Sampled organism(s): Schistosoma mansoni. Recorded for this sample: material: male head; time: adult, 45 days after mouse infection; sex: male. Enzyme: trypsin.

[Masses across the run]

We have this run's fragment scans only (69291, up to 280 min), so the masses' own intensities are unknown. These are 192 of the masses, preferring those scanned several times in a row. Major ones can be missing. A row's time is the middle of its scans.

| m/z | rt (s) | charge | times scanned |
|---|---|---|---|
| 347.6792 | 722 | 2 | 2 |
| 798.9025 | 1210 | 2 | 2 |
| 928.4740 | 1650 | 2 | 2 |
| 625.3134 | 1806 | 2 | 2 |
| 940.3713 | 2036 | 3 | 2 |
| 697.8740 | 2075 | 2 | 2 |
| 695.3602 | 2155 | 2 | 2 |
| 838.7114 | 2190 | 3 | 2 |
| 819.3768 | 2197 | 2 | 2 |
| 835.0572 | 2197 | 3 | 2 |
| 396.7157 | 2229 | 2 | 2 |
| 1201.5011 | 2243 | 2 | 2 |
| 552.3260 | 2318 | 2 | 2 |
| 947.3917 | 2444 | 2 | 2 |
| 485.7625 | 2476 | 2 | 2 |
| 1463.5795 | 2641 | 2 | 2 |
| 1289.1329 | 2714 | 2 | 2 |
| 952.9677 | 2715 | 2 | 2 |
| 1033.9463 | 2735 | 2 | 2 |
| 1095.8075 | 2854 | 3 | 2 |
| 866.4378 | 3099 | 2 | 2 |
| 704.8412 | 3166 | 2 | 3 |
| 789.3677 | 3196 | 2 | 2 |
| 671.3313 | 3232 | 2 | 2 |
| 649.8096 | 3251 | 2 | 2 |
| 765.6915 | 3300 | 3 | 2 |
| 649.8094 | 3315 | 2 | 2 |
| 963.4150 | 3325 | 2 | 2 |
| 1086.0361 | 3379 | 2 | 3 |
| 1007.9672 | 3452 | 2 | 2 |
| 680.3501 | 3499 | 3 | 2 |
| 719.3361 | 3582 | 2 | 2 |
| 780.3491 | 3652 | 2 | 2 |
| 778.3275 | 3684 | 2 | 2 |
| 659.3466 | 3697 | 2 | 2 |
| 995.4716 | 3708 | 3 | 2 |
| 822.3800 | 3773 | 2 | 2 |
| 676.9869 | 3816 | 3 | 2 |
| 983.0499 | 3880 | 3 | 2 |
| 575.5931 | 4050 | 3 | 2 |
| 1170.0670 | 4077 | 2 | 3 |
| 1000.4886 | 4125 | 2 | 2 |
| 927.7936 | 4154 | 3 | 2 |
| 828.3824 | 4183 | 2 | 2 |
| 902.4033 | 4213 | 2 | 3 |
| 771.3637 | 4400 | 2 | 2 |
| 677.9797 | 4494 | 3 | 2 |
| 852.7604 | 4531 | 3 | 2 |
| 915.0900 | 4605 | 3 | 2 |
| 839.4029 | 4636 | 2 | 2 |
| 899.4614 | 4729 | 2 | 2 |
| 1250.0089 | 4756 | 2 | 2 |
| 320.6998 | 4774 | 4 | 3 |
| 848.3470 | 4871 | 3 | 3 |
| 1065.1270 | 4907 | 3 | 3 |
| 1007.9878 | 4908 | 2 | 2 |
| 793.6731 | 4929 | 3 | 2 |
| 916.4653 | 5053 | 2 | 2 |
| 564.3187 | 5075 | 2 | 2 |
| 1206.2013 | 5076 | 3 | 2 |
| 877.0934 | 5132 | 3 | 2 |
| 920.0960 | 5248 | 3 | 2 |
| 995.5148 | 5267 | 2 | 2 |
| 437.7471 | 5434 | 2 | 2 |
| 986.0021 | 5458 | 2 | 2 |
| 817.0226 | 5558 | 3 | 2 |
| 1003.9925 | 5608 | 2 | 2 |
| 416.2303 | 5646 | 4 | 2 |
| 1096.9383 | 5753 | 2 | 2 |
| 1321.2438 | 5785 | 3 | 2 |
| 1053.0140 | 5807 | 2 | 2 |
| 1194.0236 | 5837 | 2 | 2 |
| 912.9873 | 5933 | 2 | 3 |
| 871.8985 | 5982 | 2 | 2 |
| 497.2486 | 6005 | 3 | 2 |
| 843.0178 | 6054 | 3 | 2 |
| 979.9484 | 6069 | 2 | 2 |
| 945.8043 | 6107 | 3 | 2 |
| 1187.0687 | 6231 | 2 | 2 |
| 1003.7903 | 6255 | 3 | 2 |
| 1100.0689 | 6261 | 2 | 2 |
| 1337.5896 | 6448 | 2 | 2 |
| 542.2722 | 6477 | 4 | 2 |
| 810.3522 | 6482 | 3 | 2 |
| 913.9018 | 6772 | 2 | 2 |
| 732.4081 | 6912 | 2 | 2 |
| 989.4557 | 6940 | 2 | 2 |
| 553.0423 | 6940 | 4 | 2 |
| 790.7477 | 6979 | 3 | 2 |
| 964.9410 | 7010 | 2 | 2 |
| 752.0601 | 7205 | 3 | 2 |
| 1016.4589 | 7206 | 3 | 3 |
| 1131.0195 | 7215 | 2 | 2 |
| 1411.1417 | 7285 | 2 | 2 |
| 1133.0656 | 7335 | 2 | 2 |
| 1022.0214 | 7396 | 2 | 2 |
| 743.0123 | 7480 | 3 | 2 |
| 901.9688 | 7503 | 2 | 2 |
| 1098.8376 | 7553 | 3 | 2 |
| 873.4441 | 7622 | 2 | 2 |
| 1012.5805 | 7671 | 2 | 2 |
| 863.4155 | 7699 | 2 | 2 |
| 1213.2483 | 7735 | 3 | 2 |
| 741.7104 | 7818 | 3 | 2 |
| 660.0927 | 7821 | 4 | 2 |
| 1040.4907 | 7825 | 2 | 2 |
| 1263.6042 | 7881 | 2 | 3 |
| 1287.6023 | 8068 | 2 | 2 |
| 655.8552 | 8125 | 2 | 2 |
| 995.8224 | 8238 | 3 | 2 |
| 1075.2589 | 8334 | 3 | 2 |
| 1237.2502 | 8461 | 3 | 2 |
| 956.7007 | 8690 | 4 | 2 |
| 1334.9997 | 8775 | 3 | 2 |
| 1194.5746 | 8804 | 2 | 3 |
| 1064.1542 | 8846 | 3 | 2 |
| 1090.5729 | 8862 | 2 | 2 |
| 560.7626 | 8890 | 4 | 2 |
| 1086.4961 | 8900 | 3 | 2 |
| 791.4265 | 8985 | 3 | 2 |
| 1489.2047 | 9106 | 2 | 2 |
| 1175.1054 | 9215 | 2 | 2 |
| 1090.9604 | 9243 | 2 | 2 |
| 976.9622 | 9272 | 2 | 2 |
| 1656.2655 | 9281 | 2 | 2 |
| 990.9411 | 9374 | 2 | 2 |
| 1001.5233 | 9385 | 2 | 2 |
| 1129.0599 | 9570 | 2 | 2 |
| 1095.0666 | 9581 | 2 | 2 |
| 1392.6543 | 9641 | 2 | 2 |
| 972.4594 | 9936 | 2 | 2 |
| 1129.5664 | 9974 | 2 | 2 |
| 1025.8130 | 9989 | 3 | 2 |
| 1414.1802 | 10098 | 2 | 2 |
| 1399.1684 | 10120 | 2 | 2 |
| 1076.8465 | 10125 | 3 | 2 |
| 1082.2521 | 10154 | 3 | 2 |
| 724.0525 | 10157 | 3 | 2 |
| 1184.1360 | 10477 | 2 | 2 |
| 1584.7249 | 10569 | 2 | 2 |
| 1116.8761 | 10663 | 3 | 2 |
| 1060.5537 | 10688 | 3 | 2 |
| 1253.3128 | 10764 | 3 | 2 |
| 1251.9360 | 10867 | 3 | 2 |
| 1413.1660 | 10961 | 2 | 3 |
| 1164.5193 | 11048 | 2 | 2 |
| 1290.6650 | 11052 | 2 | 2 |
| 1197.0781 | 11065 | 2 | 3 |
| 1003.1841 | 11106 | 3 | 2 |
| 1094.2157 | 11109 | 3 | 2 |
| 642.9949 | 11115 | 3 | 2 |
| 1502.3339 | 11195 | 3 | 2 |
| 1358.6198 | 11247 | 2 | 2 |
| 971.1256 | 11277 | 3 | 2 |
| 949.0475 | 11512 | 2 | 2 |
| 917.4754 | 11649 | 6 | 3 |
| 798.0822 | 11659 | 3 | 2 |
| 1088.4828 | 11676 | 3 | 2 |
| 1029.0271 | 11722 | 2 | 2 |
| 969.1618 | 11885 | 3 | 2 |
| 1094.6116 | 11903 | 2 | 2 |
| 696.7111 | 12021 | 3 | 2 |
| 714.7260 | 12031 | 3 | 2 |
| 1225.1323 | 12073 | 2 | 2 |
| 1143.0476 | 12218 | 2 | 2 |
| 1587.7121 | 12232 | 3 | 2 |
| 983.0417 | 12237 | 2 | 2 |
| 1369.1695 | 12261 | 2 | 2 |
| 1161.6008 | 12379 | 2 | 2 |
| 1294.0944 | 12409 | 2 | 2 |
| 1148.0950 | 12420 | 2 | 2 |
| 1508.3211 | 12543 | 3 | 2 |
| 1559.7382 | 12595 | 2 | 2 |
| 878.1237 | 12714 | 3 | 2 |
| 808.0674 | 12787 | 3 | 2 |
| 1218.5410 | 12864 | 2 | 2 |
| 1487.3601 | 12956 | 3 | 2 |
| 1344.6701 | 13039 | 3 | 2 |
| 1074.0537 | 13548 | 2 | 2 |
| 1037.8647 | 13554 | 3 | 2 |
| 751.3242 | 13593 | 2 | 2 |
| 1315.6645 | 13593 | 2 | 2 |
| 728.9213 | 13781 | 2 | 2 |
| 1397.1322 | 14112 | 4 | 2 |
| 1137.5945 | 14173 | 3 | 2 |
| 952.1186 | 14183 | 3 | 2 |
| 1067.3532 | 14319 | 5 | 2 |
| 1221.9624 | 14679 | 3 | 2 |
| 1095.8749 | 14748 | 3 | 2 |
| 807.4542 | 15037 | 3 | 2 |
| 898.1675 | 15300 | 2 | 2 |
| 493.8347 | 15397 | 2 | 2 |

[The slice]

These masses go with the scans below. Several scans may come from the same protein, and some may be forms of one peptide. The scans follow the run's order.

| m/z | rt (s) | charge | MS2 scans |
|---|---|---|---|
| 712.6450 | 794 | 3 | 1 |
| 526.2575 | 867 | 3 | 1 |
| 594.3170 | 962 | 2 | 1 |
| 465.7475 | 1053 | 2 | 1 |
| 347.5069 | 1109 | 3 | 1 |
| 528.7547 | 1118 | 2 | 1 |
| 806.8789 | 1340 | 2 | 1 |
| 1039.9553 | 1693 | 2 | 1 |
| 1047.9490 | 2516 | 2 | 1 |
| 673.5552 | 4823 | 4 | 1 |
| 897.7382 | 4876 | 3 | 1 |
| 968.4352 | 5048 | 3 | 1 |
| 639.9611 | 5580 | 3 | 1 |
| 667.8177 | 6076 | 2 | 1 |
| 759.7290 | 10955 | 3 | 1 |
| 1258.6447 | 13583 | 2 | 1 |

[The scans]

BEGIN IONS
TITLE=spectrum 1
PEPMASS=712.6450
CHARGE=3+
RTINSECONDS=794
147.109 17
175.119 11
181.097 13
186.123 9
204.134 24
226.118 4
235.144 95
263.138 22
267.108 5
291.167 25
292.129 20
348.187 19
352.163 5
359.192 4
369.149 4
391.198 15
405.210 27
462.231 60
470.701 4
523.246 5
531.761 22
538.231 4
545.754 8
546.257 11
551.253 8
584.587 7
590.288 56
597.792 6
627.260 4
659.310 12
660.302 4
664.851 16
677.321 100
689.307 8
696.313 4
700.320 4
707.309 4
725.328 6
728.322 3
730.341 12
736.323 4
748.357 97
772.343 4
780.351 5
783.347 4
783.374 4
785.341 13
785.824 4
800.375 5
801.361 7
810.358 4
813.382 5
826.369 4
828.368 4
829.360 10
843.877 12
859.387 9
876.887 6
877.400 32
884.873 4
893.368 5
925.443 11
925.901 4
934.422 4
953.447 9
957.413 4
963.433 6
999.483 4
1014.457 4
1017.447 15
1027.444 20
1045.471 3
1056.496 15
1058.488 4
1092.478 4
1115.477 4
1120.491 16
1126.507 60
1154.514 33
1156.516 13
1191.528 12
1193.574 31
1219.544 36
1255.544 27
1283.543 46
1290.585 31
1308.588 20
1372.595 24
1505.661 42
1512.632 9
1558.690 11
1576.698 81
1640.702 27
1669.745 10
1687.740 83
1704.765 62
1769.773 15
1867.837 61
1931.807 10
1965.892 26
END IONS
Peptide: unassigned

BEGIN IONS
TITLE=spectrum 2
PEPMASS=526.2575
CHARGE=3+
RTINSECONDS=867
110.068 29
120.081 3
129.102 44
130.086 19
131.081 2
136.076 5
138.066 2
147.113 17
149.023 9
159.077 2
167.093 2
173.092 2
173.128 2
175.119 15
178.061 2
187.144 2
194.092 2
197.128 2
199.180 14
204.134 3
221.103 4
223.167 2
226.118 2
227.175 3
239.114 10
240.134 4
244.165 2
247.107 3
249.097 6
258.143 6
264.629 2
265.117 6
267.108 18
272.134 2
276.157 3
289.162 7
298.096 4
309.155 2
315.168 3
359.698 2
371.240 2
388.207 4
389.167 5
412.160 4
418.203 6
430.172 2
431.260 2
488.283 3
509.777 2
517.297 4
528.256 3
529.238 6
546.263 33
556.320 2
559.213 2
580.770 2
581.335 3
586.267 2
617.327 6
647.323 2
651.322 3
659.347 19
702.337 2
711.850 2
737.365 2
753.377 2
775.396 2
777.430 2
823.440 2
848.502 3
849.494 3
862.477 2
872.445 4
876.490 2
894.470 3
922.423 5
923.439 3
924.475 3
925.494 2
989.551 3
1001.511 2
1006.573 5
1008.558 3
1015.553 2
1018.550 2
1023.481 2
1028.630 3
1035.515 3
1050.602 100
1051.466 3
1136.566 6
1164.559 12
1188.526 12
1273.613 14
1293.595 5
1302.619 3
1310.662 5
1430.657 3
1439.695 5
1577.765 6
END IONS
Peptide: HEYESKREELEK [confident, 99%]
Source protein: Heat shock 70 kDa protein homolog (P08418)
Assigned peaks:
129.10 y1-18
130.09 y1-17
267.11 b2
147.11 y1
1188.53 b9
239.11 a2
258.14 y2-18
249.10 b2-18
136.08 imm(Y)
1310.66 y10
1439.70 y11
412.16 b3-18
276.16 y2
1430.66 b11
1018.55 y8
509.78 y8(2+)
430.17 b3
647.32 y5
559.21 b4

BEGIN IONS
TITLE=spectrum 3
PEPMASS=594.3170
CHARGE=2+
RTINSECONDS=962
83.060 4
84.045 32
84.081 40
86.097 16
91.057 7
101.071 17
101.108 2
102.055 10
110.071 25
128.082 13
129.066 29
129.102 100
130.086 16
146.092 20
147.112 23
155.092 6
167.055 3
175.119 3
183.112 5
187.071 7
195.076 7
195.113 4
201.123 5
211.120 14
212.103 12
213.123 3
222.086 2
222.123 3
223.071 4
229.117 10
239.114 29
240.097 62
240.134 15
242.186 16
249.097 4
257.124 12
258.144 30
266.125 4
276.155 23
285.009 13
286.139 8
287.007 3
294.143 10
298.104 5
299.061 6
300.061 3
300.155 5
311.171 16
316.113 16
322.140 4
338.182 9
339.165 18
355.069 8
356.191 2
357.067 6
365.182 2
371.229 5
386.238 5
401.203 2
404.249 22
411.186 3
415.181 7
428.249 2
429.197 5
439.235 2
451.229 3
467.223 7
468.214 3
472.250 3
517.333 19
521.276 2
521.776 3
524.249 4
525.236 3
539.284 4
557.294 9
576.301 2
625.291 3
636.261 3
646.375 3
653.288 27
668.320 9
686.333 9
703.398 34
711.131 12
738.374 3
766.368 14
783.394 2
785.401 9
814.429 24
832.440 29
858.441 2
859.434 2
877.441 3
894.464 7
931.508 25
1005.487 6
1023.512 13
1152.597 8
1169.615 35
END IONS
Peptide: QQVEGELKEK [confident, 99%]
Source protein: Heat shock 70 kDa protein homolog (P08418)
Assigned peaks:
129.10 y1-18
240.10 b2-17
84.08 imm(K-17)
703.40 y6
84.05 imm(E-18)
258.14 y2-18
239.11 b2-18
832.44 y7
653.29 b6-18
931.51 y8
814.43 y7-18
147.11 y1
276.16 y2
404.25 y3
517.33 y4
339.17 b3-17
101.07 a1
130.09 y1-17
316.11 EGE internal
242.19 LK internal
86.10 imm(L/I)
766.37 b7-18
1023.51 b9-18
257.12 b2
102.06 imm(E)
229.12 VE internal
338.18 b3-18
286.14 VEG internal
467.22 b4-18
894.46 b8-18
187.07 EG internal
415.18 VEGE internal
201.12 VE-28 internal
300.16 GEL internal
298.10 EGE-18 internal
386.24 y3-18
371.23 ELK internal
429.20 EGEL internal
524.25 b5-18
646.38 y5
521.78 y9-17(2+)
356.19 b3
428.25 GELK internal
101.11 imm(K)
521.28 y9-18(2+)

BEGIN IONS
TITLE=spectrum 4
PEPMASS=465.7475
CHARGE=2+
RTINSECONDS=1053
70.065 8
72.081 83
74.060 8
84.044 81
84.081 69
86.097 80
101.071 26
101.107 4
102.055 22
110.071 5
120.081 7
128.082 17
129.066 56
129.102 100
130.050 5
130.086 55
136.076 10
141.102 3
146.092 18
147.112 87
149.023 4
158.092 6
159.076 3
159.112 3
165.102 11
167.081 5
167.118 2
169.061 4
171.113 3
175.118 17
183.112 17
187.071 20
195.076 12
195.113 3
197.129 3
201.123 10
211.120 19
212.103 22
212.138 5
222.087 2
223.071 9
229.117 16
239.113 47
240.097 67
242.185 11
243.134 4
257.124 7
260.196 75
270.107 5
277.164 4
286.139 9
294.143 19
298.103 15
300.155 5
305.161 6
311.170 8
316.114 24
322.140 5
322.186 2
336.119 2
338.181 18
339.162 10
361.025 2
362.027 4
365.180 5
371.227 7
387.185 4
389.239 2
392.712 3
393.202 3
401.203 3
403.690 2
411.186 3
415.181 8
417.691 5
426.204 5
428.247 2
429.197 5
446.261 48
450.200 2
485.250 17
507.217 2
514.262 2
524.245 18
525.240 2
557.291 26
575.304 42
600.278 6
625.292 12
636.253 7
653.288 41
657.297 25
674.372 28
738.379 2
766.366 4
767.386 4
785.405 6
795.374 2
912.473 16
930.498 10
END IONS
Against scan 3, the neutral mass is about 257.14 Da lighter. Recurring here: scan 3's b2 and y1. Moved by the same mass: scan 3's y4 to 260.20 (y2 here), y5 to 389.24 (y3 here), y6 to 446.26 (y4 here), y7 to 575.30 (y5 here), y8 to 674.37 (y6 here).
Peptide: QQVEGELK [confident, 99%]
Source protein: Heat shock 70 kDa protein homolog (P08418)
Assigned peaks:
129.10 y1-18
147.11 y1
72.08 imm(V)
84.04 imm(E-18)
86.10 imm(L/I)
260.20 y2
84.08 imm(K-17)
240.10 b2-17
130.09 y1-17
446.26 y4
239.11 b2-18
575.30 y5
653.29 b6-18
674.37 y6
101.07 a1
557.29 y5-18
316.11 EGE internal
102.06 imm(E)
187.07 EG internal
338.18 b3-18
524.25 b5-18
229.12 VE internal
298.10 EGE-18 internal
242.19 y2-18
339.16 b3-17
201.12 VE-28 internal
286.14 VEG internal
415.18 VEGE internal
371.23 y3-18
257.12 b2
785.41 y7-17
429.20 EGEL internal
300.16 GEL internal
101.11 imm(K)
766.37 b7-18
169.06 EG-18 internal
243.13 EL internal
393.20 y7-17(2+)
159.08 EG-28 internal
392.71 y7-18(2+)
389.24 y3
428.25 y4-18

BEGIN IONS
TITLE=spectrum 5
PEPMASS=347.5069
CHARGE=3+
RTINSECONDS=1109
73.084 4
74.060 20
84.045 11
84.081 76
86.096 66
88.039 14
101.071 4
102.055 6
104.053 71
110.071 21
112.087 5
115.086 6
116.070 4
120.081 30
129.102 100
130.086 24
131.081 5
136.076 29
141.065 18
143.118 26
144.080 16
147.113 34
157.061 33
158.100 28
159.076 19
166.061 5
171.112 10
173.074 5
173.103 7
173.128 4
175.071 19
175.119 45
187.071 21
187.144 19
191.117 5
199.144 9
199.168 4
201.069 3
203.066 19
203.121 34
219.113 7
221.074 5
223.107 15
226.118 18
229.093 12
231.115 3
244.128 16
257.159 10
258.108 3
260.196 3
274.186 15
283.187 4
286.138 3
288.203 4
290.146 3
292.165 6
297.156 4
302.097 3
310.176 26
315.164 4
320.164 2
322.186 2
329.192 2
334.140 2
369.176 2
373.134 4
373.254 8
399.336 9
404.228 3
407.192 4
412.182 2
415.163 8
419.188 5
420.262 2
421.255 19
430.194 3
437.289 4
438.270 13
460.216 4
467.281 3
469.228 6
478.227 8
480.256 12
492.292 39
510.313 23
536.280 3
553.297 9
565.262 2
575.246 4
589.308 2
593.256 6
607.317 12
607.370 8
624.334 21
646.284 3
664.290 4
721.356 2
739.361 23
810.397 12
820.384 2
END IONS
Peptide: MVADADKYK [confident, 99%]
Source protein: Heat shock 70 kDa protein homolog (P08418)
Assigned peaks:
129.10 y1-18
84.08 imm(K-17)
104.05 imm(M)
147.11 y1
203.12 a2
136.08 imm(Y)
310.18 y2
130.09 y1-17
739.36 y6
624.33 y5
74.06 y1(2+)
88.04 imm(D)
438.27 y3
810.40 y7
553.30 y4
478.23 ADKY internal
292.17 y2-18
315.16 ADK internal
407.19 DKY internal
373.13 ADAD internal
231.12 b2
302.10 DAD internal
430.19 DADK internal
258.11 ADA internal
286.14 VAD internal
721.36 y6-18
420.26 y3-18

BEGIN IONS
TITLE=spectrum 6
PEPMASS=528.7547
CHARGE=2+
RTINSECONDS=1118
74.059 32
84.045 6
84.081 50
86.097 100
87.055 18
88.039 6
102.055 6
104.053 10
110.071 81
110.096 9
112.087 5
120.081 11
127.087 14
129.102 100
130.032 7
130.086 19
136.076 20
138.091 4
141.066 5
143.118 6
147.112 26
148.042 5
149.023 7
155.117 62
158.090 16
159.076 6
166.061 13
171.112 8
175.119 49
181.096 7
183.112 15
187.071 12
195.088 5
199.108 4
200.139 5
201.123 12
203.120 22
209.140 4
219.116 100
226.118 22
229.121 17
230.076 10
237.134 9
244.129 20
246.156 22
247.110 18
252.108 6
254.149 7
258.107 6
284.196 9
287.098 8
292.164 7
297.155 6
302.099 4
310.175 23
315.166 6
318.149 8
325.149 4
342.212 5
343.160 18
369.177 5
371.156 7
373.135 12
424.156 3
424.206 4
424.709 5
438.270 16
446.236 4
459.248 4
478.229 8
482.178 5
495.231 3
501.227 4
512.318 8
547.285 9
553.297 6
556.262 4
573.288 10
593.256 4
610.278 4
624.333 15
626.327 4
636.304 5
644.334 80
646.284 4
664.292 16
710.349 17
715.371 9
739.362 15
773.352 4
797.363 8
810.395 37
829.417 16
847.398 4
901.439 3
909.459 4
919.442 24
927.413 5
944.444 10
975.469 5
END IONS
Against scan 5, the neutral mass is about 16.00 Da heavier. Shared peaks include that scan's y1, y2, y3, y4, y5, y6 and y7. Shifted by that mass: that scan's b2 to 247.11.
Peptide: M[+15.9949]VADADKYK [confident, 99%]
Source protein: Heat shock 70 kDa protein homolog (P08418)
Assigned peaks:
219.12 a2
129.10 y1-18
84.08 imm(K-17)
810.40 y7
147.11 y1
310.18 y2
136.08 imm(Y)
130.09 y1-17
247.11 b2
438.27 y3
183.11 b2-64
624.33 y5
739.36 y6
373.14 ADAD internal
104.05 imm(M)
478.23 ADKY internal
318.15 b3
254.15 b3-64
292.16 y2-18
88.04 imm(D)
315.17 ADK internal
258.11 ADA internal
553.30 y4
369.18 b4-64
909.46 y8
446.24 y8-18(2+)
302.10 DAD internal
Probably mixed in: LDNAPTAEAR, 2+, precursor 529.27. Ions: y1 175.12, y2 246.16, b3 343.16, y5 547.29, y6 644.33, y7 715.37, y8 829.42, y9 944.44

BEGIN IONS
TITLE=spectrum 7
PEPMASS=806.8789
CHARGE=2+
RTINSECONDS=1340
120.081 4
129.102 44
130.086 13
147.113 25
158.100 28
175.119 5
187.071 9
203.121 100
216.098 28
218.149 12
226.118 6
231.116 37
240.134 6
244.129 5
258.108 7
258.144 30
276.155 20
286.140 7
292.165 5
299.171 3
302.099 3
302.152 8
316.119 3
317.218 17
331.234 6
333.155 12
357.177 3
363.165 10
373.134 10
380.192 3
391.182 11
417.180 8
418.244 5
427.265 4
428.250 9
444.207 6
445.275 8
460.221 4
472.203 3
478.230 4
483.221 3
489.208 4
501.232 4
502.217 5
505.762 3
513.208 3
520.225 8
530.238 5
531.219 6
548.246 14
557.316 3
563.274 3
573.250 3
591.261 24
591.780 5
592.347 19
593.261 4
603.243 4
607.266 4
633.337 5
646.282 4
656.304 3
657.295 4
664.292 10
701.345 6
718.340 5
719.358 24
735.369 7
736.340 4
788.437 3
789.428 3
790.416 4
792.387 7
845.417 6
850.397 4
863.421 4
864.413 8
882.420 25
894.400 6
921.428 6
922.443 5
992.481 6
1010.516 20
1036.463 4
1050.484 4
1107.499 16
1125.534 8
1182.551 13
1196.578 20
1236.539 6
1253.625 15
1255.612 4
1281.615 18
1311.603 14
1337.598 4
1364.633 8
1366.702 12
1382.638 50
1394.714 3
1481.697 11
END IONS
Compared with scan 5, this peptide measures about 572.24 Da heavier. Recurring here: scan 5's b2 and y1. Shifted by that mass: scan 5's y2 to 882.42 (y7 here), y3 to 1010.52 (y8 here), y4 to 1125.53 (y9 here), y5 to 1196.58 (y10 here), y6 to 1311.60 (y11 here).
Peptide: MVADADKYKAEDEK [confident, 99%]
Source protein: Heat shock 70 kDa protein homolog (P08418)
Assigned peaks:
203.12 a2
1382.64 y12
129.10 y1-18
231.12 b2
258.14 y2-18
147.11 y1
882.42 y7
591.26 y5
719.36 y6
1010.52 y8
1196.58 y10
276.16 y2
1311.60 y11
130.09 y1-17
391.18 y3
1481.70 y13
373.13 ADAD internal
187.07 AD internal
864.41 y7-18
417.18 b4
1364.63 y12-18
302.15 b3
520.23 y4
1125.53 y9
258.11 ADA internal
286.14 VAD internal
444.21 KAED internal
701.35 y6-18
894.40 b8
244.13 DK internal
292.17 KY internal
502.22 y4-18
603.24 b6
478.23 ADKY internal
1337.60 b12
302.10 DAD internal
505.76 y8(2+)
563.27 y9(2+)
656.30 y11(2+)
573.25 y5-18
357.18 VADA internal

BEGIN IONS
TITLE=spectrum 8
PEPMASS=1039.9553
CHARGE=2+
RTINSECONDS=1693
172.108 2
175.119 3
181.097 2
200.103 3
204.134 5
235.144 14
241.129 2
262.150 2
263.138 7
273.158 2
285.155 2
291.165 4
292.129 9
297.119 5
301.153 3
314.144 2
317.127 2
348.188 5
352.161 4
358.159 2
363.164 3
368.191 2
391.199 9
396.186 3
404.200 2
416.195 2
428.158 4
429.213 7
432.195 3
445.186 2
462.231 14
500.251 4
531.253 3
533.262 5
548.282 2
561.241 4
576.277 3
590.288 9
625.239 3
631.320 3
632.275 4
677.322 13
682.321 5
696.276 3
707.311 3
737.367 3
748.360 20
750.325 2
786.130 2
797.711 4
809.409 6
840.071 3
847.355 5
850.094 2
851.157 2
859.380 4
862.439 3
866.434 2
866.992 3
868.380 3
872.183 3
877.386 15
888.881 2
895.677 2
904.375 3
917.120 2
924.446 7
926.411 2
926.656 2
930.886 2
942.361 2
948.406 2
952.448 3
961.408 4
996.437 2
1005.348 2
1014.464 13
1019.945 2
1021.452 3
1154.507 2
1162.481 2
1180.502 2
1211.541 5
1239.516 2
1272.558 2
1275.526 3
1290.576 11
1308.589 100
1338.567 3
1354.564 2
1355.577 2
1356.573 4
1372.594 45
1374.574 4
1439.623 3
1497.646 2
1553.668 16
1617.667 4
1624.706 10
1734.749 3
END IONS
Peptide: VYQAGGMPGGM[+15.9949]HEASGAGGGSGK [confident, 99%]
Source protein: Heat shock 70 kDa protein homolog (P08418)
Assigned peaks:
1308.59 y16-64
1372.59 y16
748.36 y10
1553.67 y19-64
877.39 y11
462.23 b4
235.14 a2
677.32 y9
1014.46 y12
1624.71 y20-64
590.29 y8
391.20 b3
263.14 b2
348.19 y4
1211.54 y15-64
533.26 y7
204.13 y2
291.17 y3
859.38 y11-18
1617.67 b17
625.24 PGGM[+15.9949]HE internal
1275.53 y15
576.28 b6
1439.62 y17-64
707.31 b7
363.16 YQA internal
1355.58 y16-17
317.13 AGGM internal
314.14 QAGG internal
996.44 y12-18
1354.56 y16-18
273.16 y3-18
548.28 a6

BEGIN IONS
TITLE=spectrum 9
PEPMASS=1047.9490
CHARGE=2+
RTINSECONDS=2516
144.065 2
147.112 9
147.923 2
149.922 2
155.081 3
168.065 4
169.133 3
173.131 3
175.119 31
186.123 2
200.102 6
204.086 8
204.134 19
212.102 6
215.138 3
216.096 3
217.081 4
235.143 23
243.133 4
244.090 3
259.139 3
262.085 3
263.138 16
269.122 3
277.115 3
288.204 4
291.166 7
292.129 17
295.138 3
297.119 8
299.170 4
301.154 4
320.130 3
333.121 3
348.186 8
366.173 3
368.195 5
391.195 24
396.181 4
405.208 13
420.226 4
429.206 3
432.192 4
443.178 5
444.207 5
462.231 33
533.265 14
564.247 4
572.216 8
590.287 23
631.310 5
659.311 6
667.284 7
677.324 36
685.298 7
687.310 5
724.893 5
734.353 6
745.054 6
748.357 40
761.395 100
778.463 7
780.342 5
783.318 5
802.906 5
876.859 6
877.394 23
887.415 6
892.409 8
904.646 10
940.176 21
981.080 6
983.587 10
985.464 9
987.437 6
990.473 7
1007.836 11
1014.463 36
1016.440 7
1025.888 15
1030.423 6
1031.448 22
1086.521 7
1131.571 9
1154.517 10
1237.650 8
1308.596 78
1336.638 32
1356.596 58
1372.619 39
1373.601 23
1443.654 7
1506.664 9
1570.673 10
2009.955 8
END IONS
Compared with scan 8, the neutral mass is about 15.99 Da heavier. Shared peaks include scan 8's y2, y3, y4, y7, y8, y9, y10 and y12.
Peptide: VYQAGGM[+15.9949]PGGM[+15.9949]HEASGAGGGSGK [confident, 98%]
Source protein: Heat shock 70 kDa protein homolog (P08418)
Assigned peaks:
1308.60 y16-64
748.36 y10
1014.46 y12
677.32 y9
462.23 b4
391.20 b3
235.14 a2
877.39 b9
590.29 y8
204.13 y2
263.14 b2
533.27 y7
405.21 y5
1154.52 y14-64
147.11 y1
348.19 y4
291.17 y3
212.10 PGG internal
659.31 y9-18
262.09 GGM[+15.9949] internal
333.12 AGGM[+15.9949] internal
216.10 ASG internal
186.12 y2-18

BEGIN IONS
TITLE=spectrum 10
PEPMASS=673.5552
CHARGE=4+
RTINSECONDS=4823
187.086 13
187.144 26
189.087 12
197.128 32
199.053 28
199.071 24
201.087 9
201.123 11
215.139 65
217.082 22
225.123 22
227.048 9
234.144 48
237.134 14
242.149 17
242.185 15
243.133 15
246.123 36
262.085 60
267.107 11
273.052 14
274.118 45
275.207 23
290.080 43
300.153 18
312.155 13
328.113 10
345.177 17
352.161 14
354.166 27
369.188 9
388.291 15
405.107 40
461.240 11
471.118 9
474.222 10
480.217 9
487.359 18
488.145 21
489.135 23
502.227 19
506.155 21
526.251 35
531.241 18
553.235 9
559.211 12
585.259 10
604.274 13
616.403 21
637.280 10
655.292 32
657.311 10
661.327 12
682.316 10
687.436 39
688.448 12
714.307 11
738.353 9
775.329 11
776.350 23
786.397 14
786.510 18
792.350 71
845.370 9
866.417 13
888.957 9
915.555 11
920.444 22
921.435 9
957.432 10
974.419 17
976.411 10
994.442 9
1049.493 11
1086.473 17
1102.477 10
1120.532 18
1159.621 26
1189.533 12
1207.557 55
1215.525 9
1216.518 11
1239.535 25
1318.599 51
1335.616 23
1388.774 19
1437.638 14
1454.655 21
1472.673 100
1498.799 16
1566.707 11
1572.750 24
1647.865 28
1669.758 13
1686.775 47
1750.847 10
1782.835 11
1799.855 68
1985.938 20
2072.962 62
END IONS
Peptide: C[+57.0215]EDTISWLDVHQSAEKHEYESK [confident, 99%]
Source protein: Heat shock 70 kDa protein homolog (P08418)
Assigned peaks:
1472.67 y12
792.35 y6
1799.86 y15
215.14 TI internal
2072.96 y17
262.09 a2
1207.56 y10
1318.60 y11-17
234.14 y2
1686.78 y14
274.12 SW internal
290.08 b2
405.11 b3
246.12 SW-28 internal
526.25 y4
197.13 TI-18 internal
655.29 y5
187.14 TI-28 internal
199.07 DT-18 internal
1335.62 y11
920.44 y7
217.08 DT internal
506.16 b4
488.15 b4-18
1454.66 y12-18
1985.94 y16
502.23 SWLD internal
1120.53 y9
345.18 y3-18
237.13 VH internal
352.16 DVH internal
1669.76 y14-17
189.09 DT-28 internal
559.21 HEYE internal
201.12 IS internal
1782.84 y15-17
1049.49 y8
267.11 HE internal
775.33 y6-17
637.28 y5-18
201.09 AE internal
480.22 DVHQ internal
Probably mixed in: ELEMQTKDEEVAEVLKK, 3+, precursor 673.68. Ions: b2 243.13, y2 275.21, y3 388.29, y4 487.36, y5 616.40, y6 687.44, y7 786.51, y8 915.56, y10 1159.62, y14 1647.87

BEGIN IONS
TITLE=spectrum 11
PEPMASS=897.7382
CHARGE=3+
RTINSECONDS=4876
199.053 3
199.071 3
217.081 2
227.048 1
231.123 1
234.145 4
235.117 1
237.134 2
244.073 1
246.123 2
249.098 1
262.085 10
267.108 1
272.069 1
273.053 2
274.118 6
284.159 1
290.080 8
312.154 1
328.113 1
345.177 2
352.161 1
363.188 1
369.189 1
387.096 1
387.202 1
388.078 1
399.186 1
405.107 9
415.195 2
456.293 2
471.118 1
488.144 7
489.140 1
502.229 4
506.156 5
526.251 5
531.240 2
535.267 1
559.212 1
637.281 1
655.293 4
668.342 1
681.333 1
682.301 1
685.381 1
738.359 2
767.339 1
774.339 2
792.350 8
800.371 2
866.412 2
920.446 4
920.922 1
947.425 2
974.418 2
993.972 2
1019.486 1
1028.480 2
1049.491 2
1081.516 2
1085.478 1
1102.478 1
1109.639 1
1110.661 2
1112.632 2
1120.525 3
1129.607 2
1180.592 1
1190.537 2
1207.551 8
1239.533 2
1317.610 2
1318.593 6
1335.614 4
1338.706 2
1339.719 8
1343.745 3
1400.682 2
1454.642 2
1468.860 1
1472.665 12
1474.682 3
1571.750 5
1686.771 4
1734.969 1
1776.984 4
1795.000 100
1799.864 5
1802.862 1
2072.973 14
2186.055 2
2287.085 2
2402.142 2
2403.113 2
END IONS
Same neutral mass as scan 10, in a different charge state. Recurring here: scan 10's y8, y9, y10, y11, y12, y14, y15 and y17.
Peptide: C[+57.0215]EDTISWLDVHQSAEKHEYESK [confident, 99%]
Source protein: Heat shock 70 kDa protein homolog (P08418)
Assigned peaks:
2072.97 y17
1472.67 y12
262.09 a2
405.11 b3
290.08 b2
792.35 y6
1207.55 y10
488.14 b4-18
1318.59 y11-17
274.12 SW internal
506.16 b4
526.25 y4
1799.86 y15
1571.75 y13
920.45 y7
234.15 y2
655.29 y5
1686.77 y14
1335.61 y11
502.23 SWLD internal
199.07 DT-18 internal
1120.53 y9
246.12 SW-28 internal
2186.06 y18
1317.61 y11-18
2402.14 y20
217.08 DT internal
345.18 y3-18
237.13 VH internal
774.34 y6-18
1049.49 y8
1028.48 y17-17(2+)
1190.54 y10-17
2287.09 y19
415.20 WLD internal
267.11 HE internal
637.28 y5-18
559.21 HEYE internal
369.19 ISW-18 internal
272.07 b2-18
352.16 DVH internal
387.20 ISW internal
387.10 b3-18
363.19 y3
249.10 HE-18 internal

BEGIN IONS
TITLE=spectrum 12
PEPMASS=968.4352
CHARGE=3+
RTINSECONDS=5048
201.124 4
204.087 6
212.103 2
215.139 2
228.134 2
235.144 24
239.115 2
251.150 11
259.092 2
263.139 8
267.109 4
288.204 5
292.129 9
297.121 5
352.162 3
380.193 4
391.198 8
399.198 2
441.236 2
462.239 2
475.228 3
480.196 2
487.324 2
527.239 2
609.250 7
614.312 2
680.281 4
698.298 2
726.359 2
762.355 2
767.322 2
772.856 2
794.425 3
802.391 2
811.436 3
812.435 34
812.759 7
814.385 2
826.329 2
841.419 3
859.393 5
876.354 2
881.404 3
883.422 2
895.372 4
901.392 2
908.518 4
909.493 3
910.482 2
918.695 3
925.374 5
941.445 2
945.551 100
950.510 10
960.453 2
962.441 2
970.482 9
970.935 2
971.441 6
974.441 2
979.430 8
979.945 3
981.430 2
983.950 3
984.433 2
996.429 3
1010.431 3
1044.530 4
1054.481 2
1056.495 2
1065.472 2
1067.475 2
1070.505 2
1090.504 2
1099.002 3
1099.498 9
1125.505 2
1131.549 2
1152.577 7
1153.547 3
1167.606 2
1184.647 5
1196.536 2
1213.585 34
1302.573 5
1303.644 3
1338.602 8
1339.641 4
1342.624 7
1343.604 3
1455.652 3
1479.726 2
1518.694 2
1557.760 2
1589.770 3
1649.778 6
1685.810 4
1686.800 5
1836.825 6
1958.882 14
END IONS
Compared with scan 9, this peptide measures about 808.40 Da heavier. The peaks in common include scan 9's b2, b3 and b4.
Peptide: VYQAGGMPGGMHEASGAGGGSGKGPTIEEVD [fairly confident, 90%]
Source protein: Heat shock 70 kDa protein homolog (P08418)
Assigned peaks:
235.14 a2
970.48 y9-17
263.14 b2
391.20 b3
1836.83 y20-18
859.39 y8
1044.53 y10
1099.00 y24(2+)
462.24 b4
984.43 y21-18(2+)
1131.55 y11
962.44 parent-18(3+)
802.39 y7
901.39 b10-17

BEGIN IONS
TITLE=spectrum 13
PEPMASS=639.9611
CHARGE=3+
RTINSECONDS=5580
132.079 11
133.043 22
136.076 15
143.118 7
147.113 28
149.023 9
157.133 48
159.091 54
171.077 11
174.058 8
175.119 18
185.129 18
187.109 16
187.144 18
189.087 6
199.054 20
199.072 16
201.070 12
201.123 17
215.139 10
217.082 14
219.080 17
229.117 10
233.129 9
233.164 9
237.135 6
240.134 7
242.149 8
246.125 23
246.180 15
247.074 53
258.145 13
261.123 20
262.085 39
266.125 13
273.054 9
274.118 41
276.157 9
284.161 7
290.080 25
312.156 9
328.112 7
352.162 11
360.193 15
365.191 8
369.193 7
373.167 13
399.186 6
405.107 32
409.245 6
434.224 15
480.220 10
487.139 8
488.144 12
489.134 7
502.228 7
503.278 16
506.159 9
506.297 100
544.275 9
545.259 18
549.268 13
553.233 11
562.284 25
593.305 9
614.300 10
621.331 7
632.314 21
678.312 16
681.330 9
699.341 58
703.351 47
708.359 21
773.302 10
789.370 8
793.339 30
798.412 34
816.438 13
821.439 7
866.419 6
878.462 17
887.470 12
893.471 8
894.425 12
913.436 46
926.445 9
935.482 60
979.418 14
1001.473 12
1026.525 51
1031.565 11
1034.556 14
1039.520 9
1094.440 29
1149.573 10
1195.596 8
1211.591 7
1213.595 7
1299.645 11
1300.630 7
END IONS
Relative to scan 10, the neutral mass is about 773.33 Da lighter. The peaks in common include that scan's b2, b3 and b4. Shifted by that mass: scan 10's y7 to 147.11 (y1 here), y8 to 276.16 (y2 here), y10 to 434.22 (y4 here), y11 to 562.28 (y5 here), y12 to 699.34 (y6 here).
Peptide: C[+57.0215]EDTISWLDVHQSAEK [confident, 99%]
Source protein: Heat shock 70 kDa protein homolog (P08418)
Assigned peaks:
699.34 y6
159.09 imm(W)
1026.53 y9
913.44 y8
262.09 a2
798.41 y7
405.11 b3
147.11 y1
290.08 b2
562.28 y5
133.04 a1
545.26 y5-17
434.22 y4
258.15 y2-18
488.14 b4-18
1299.65 y11
352.16 DVH internal
480.22 DVHQ internal
276.16 y2
544.28 y5-18
506.16 b4
681.33 y6-18
365.19 VHQ internal
502.23 SWLD internal

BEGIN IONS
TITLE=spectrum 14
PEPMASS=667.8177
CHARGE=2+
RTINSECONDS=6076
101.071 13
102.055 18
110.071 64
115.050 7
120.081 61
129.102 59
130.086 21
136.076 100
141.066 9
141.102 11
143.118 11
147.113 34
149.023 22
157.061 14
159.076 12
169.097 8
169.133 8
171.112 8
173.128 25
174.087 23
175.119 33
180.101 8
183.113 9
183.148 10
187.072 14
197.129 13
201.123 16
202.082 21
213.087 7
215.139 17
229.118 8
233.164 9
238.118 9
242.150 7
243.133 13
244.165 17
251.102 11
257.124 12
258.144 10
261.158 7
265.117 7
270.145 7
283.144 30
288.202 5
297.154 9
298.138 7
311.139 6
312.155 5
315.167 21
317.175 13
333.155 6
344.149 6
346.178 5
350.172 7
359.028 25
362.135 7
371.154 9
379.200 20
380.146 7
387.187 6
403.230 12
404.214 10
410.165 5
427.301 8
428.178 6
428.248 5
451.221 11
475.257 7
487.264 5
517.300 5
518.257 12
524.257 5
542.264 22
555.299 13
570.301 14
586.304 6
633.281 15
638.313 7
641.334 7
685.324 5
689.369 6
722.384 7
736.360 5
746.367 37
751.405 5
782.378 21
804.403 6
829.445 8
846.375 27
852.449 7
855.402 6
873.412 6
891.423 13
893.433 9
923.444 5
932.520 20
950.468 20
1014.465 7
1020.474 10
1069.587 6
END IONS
Peptide: NSLESYVYTMK [confident, 99%]
Source protein: Heat shock 70 kDa protein homolog (P08418)
Assigned peaks:
136.08 imm(Y)
129.10 y1-18
147.11 y1
174.09 a2
542.26 y4
315.17 b3
202.08 b2
130.09 y1-17
379.20 y3
102.06 imm(E)
891.42 y7
1020.47 y8
297.15 b3-18
298.14 b3-17
350.17 SYV internal
641.33 y5
380.15 ESY internal
362.14 ESY-18 internal
804.40 y6
873.41 y7-18
524.26 y4-18

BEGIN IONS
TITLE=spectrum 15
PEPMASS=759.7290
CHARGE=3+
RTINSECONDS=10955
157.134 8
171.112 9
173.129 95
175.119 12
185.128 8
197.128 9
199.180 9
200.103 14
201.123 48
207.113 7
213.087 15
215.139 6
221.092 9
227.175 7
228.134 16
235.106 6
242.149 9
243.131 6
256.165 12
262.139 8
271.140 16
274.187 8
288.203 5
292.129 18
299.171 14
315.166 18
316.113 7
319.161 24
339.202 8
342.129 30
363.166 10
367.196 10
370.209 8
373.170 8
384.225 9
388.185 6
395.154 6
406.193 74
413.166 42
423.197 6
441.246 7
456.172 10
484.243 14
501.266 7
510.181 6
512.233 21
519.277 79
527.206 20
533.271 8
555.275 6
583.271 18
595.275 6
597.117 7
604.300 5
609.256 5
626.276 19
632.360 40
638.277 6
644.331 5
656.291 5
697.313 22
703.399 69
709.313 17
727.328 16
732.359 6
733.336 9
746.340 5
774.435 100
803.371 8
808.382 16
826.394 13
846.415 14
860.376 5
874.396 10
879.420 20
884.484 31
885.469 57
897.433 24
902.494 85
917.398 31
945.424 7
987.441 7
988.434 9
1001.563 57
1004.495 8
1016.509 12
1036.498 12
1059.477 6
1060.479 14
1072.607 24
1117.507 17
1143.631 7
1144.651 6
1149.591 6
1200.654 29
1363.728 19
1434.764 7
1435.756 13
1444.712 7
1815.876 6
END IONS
Peptide: SINPDEAVAYGAAVQAAILSGEK selected as M+3 [leaning, 75%]
Source protein: Heat shock 70 kDa protein homolog (P08418), if the peptide is right
Assigned peaks:
774.44 y16(2+)
173.13 a2
201.12 b2
413.17 PDEA internal
342.13 PDE internal
897.43 b9
512.23 PDEAV internal
879.42 b9-18
292.13 AYG internal
315.17 b3
583.27 PDEAVA internal
709.31 b7-18
1117.51 b11
727.33 b7
271.14 QAA internal
808.38 b8-18
200.10 GAA internal
299.17 AVQ internal
1060.48 b10
826.39 b8
256.17 AAI internal
456.17 NPDE internal
363.17 AYGA internal
242.15 AVA internal
384.23 QAAI internal
370.21 AAVQ internal
316.11 DEA internal
638.28 b6-18
656.29 b6

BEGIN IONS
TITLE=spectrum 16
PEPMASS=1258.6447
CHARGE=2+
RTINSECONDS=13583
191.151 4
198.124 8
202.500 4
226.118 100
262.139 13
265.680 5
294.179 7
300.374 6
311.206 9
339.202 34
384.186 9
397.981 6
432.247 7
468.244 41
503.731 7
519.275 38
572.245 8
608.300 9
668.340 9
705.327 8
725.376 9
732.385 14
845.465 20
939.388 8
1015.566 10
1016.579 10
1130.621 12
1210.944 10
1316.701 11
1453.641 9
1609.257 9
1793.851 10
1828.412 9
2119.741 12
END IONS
Peptide: GTPQIEVTFDIDANGILNVSAVDK [fairly confident, 90%]
Source protein: Heat shock 70 kDa protein homolog (P08418)
Assigned peaks:
468.24 PQIE internal
519.28 y5
339.20 PQI internal
845.47 y8
732.39 y7
262.14 y2
1015.57 y10
608.30 b6-18
725.38 b7
384.19 b4
432.25 y4

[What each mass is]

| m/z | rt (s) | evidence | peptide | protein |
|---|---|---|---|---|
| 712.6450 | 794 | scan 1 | unknown | - |
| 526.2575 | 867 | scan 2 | HEYESKREELEK | Heat shock 70 kDa protein homolog (P08418) |
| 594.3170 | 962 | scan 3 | QQVEGELKEK | Heat shock 70 kDa protein homolog (P08418) |
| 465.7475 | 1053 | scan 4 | QQVEGELK | Heat shock 70 kDa protein homolog (P08418) |
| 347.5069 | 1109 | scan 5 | MVADADKYK | Heat shock 70 kDa protein homolog (P08418) |
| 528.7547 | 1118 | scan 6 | M[+15.9949]VADADKYK | Heat shock 70 kDa protein homolog (P08418) |
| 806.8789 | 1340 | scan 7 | MVADADKYKAEDEK | Heat shock 70 kDa protein homolog (P08418) |
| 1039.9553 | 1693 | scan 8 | VYQAGGMPGGM[+15.9949]HEASGAGGGSGK | Heat shock 70 kDa protein homolog (P08418) |
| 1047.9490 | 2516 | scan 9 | VYQAGGM[+15.9949]PGGM[+15.9949]HEASGAGGGSGK | Heat shock 70 kDa protein homolog (P08418) |
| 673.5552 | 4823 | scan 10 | C[+57.0215]EDTISWLDVHQSAEKHEYESK | Heat shock 70 kDa protein homolog (P08418) |
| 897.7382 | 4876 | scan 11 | C[+57.0215]EDTISWLDVHQSAEKHEYESK | Heat shock 70 kDa protein homolog (P08418) |
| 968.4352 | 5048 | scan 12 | VYQAGGMPGGMHEASGAGGGSGKGPTIEEVD | Heat shock 70 kDa protein homolog (P08418) |
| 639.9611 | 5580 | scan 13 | C[+57.0215]EDTISWLDVHQSAEK | Heat shock 70 kDa protein homolog (P08418) |
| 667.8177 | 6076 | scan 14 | NSLESYVYTMK | Heat shock 70 kDa protein homolog (P08418) |
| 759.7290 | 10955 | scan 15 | SINPDEAVAYGAAVQAAILSGEK selected as M+3 (uncertain) | Heat shock 70 kDa protein homolog (P08418), if the peptide is right |
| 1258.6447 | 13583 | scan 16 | GTPQIEVTFDIDANGILNVSAVDK | Heat shock 70 kDa protein homolog (P08418) |

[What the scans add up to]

- Scans 2, 3, 4, 5, 6, 7, 8, 9, 10, 11, 12, 13, 14 and 16: 11 peptides of Heat shock 70 kDa protein homolog (P08418). These scans cover residues 468-491, 516-529, 538-558, 571-598 and 607-637 of its 637 residues. Scan 15 may belong here too.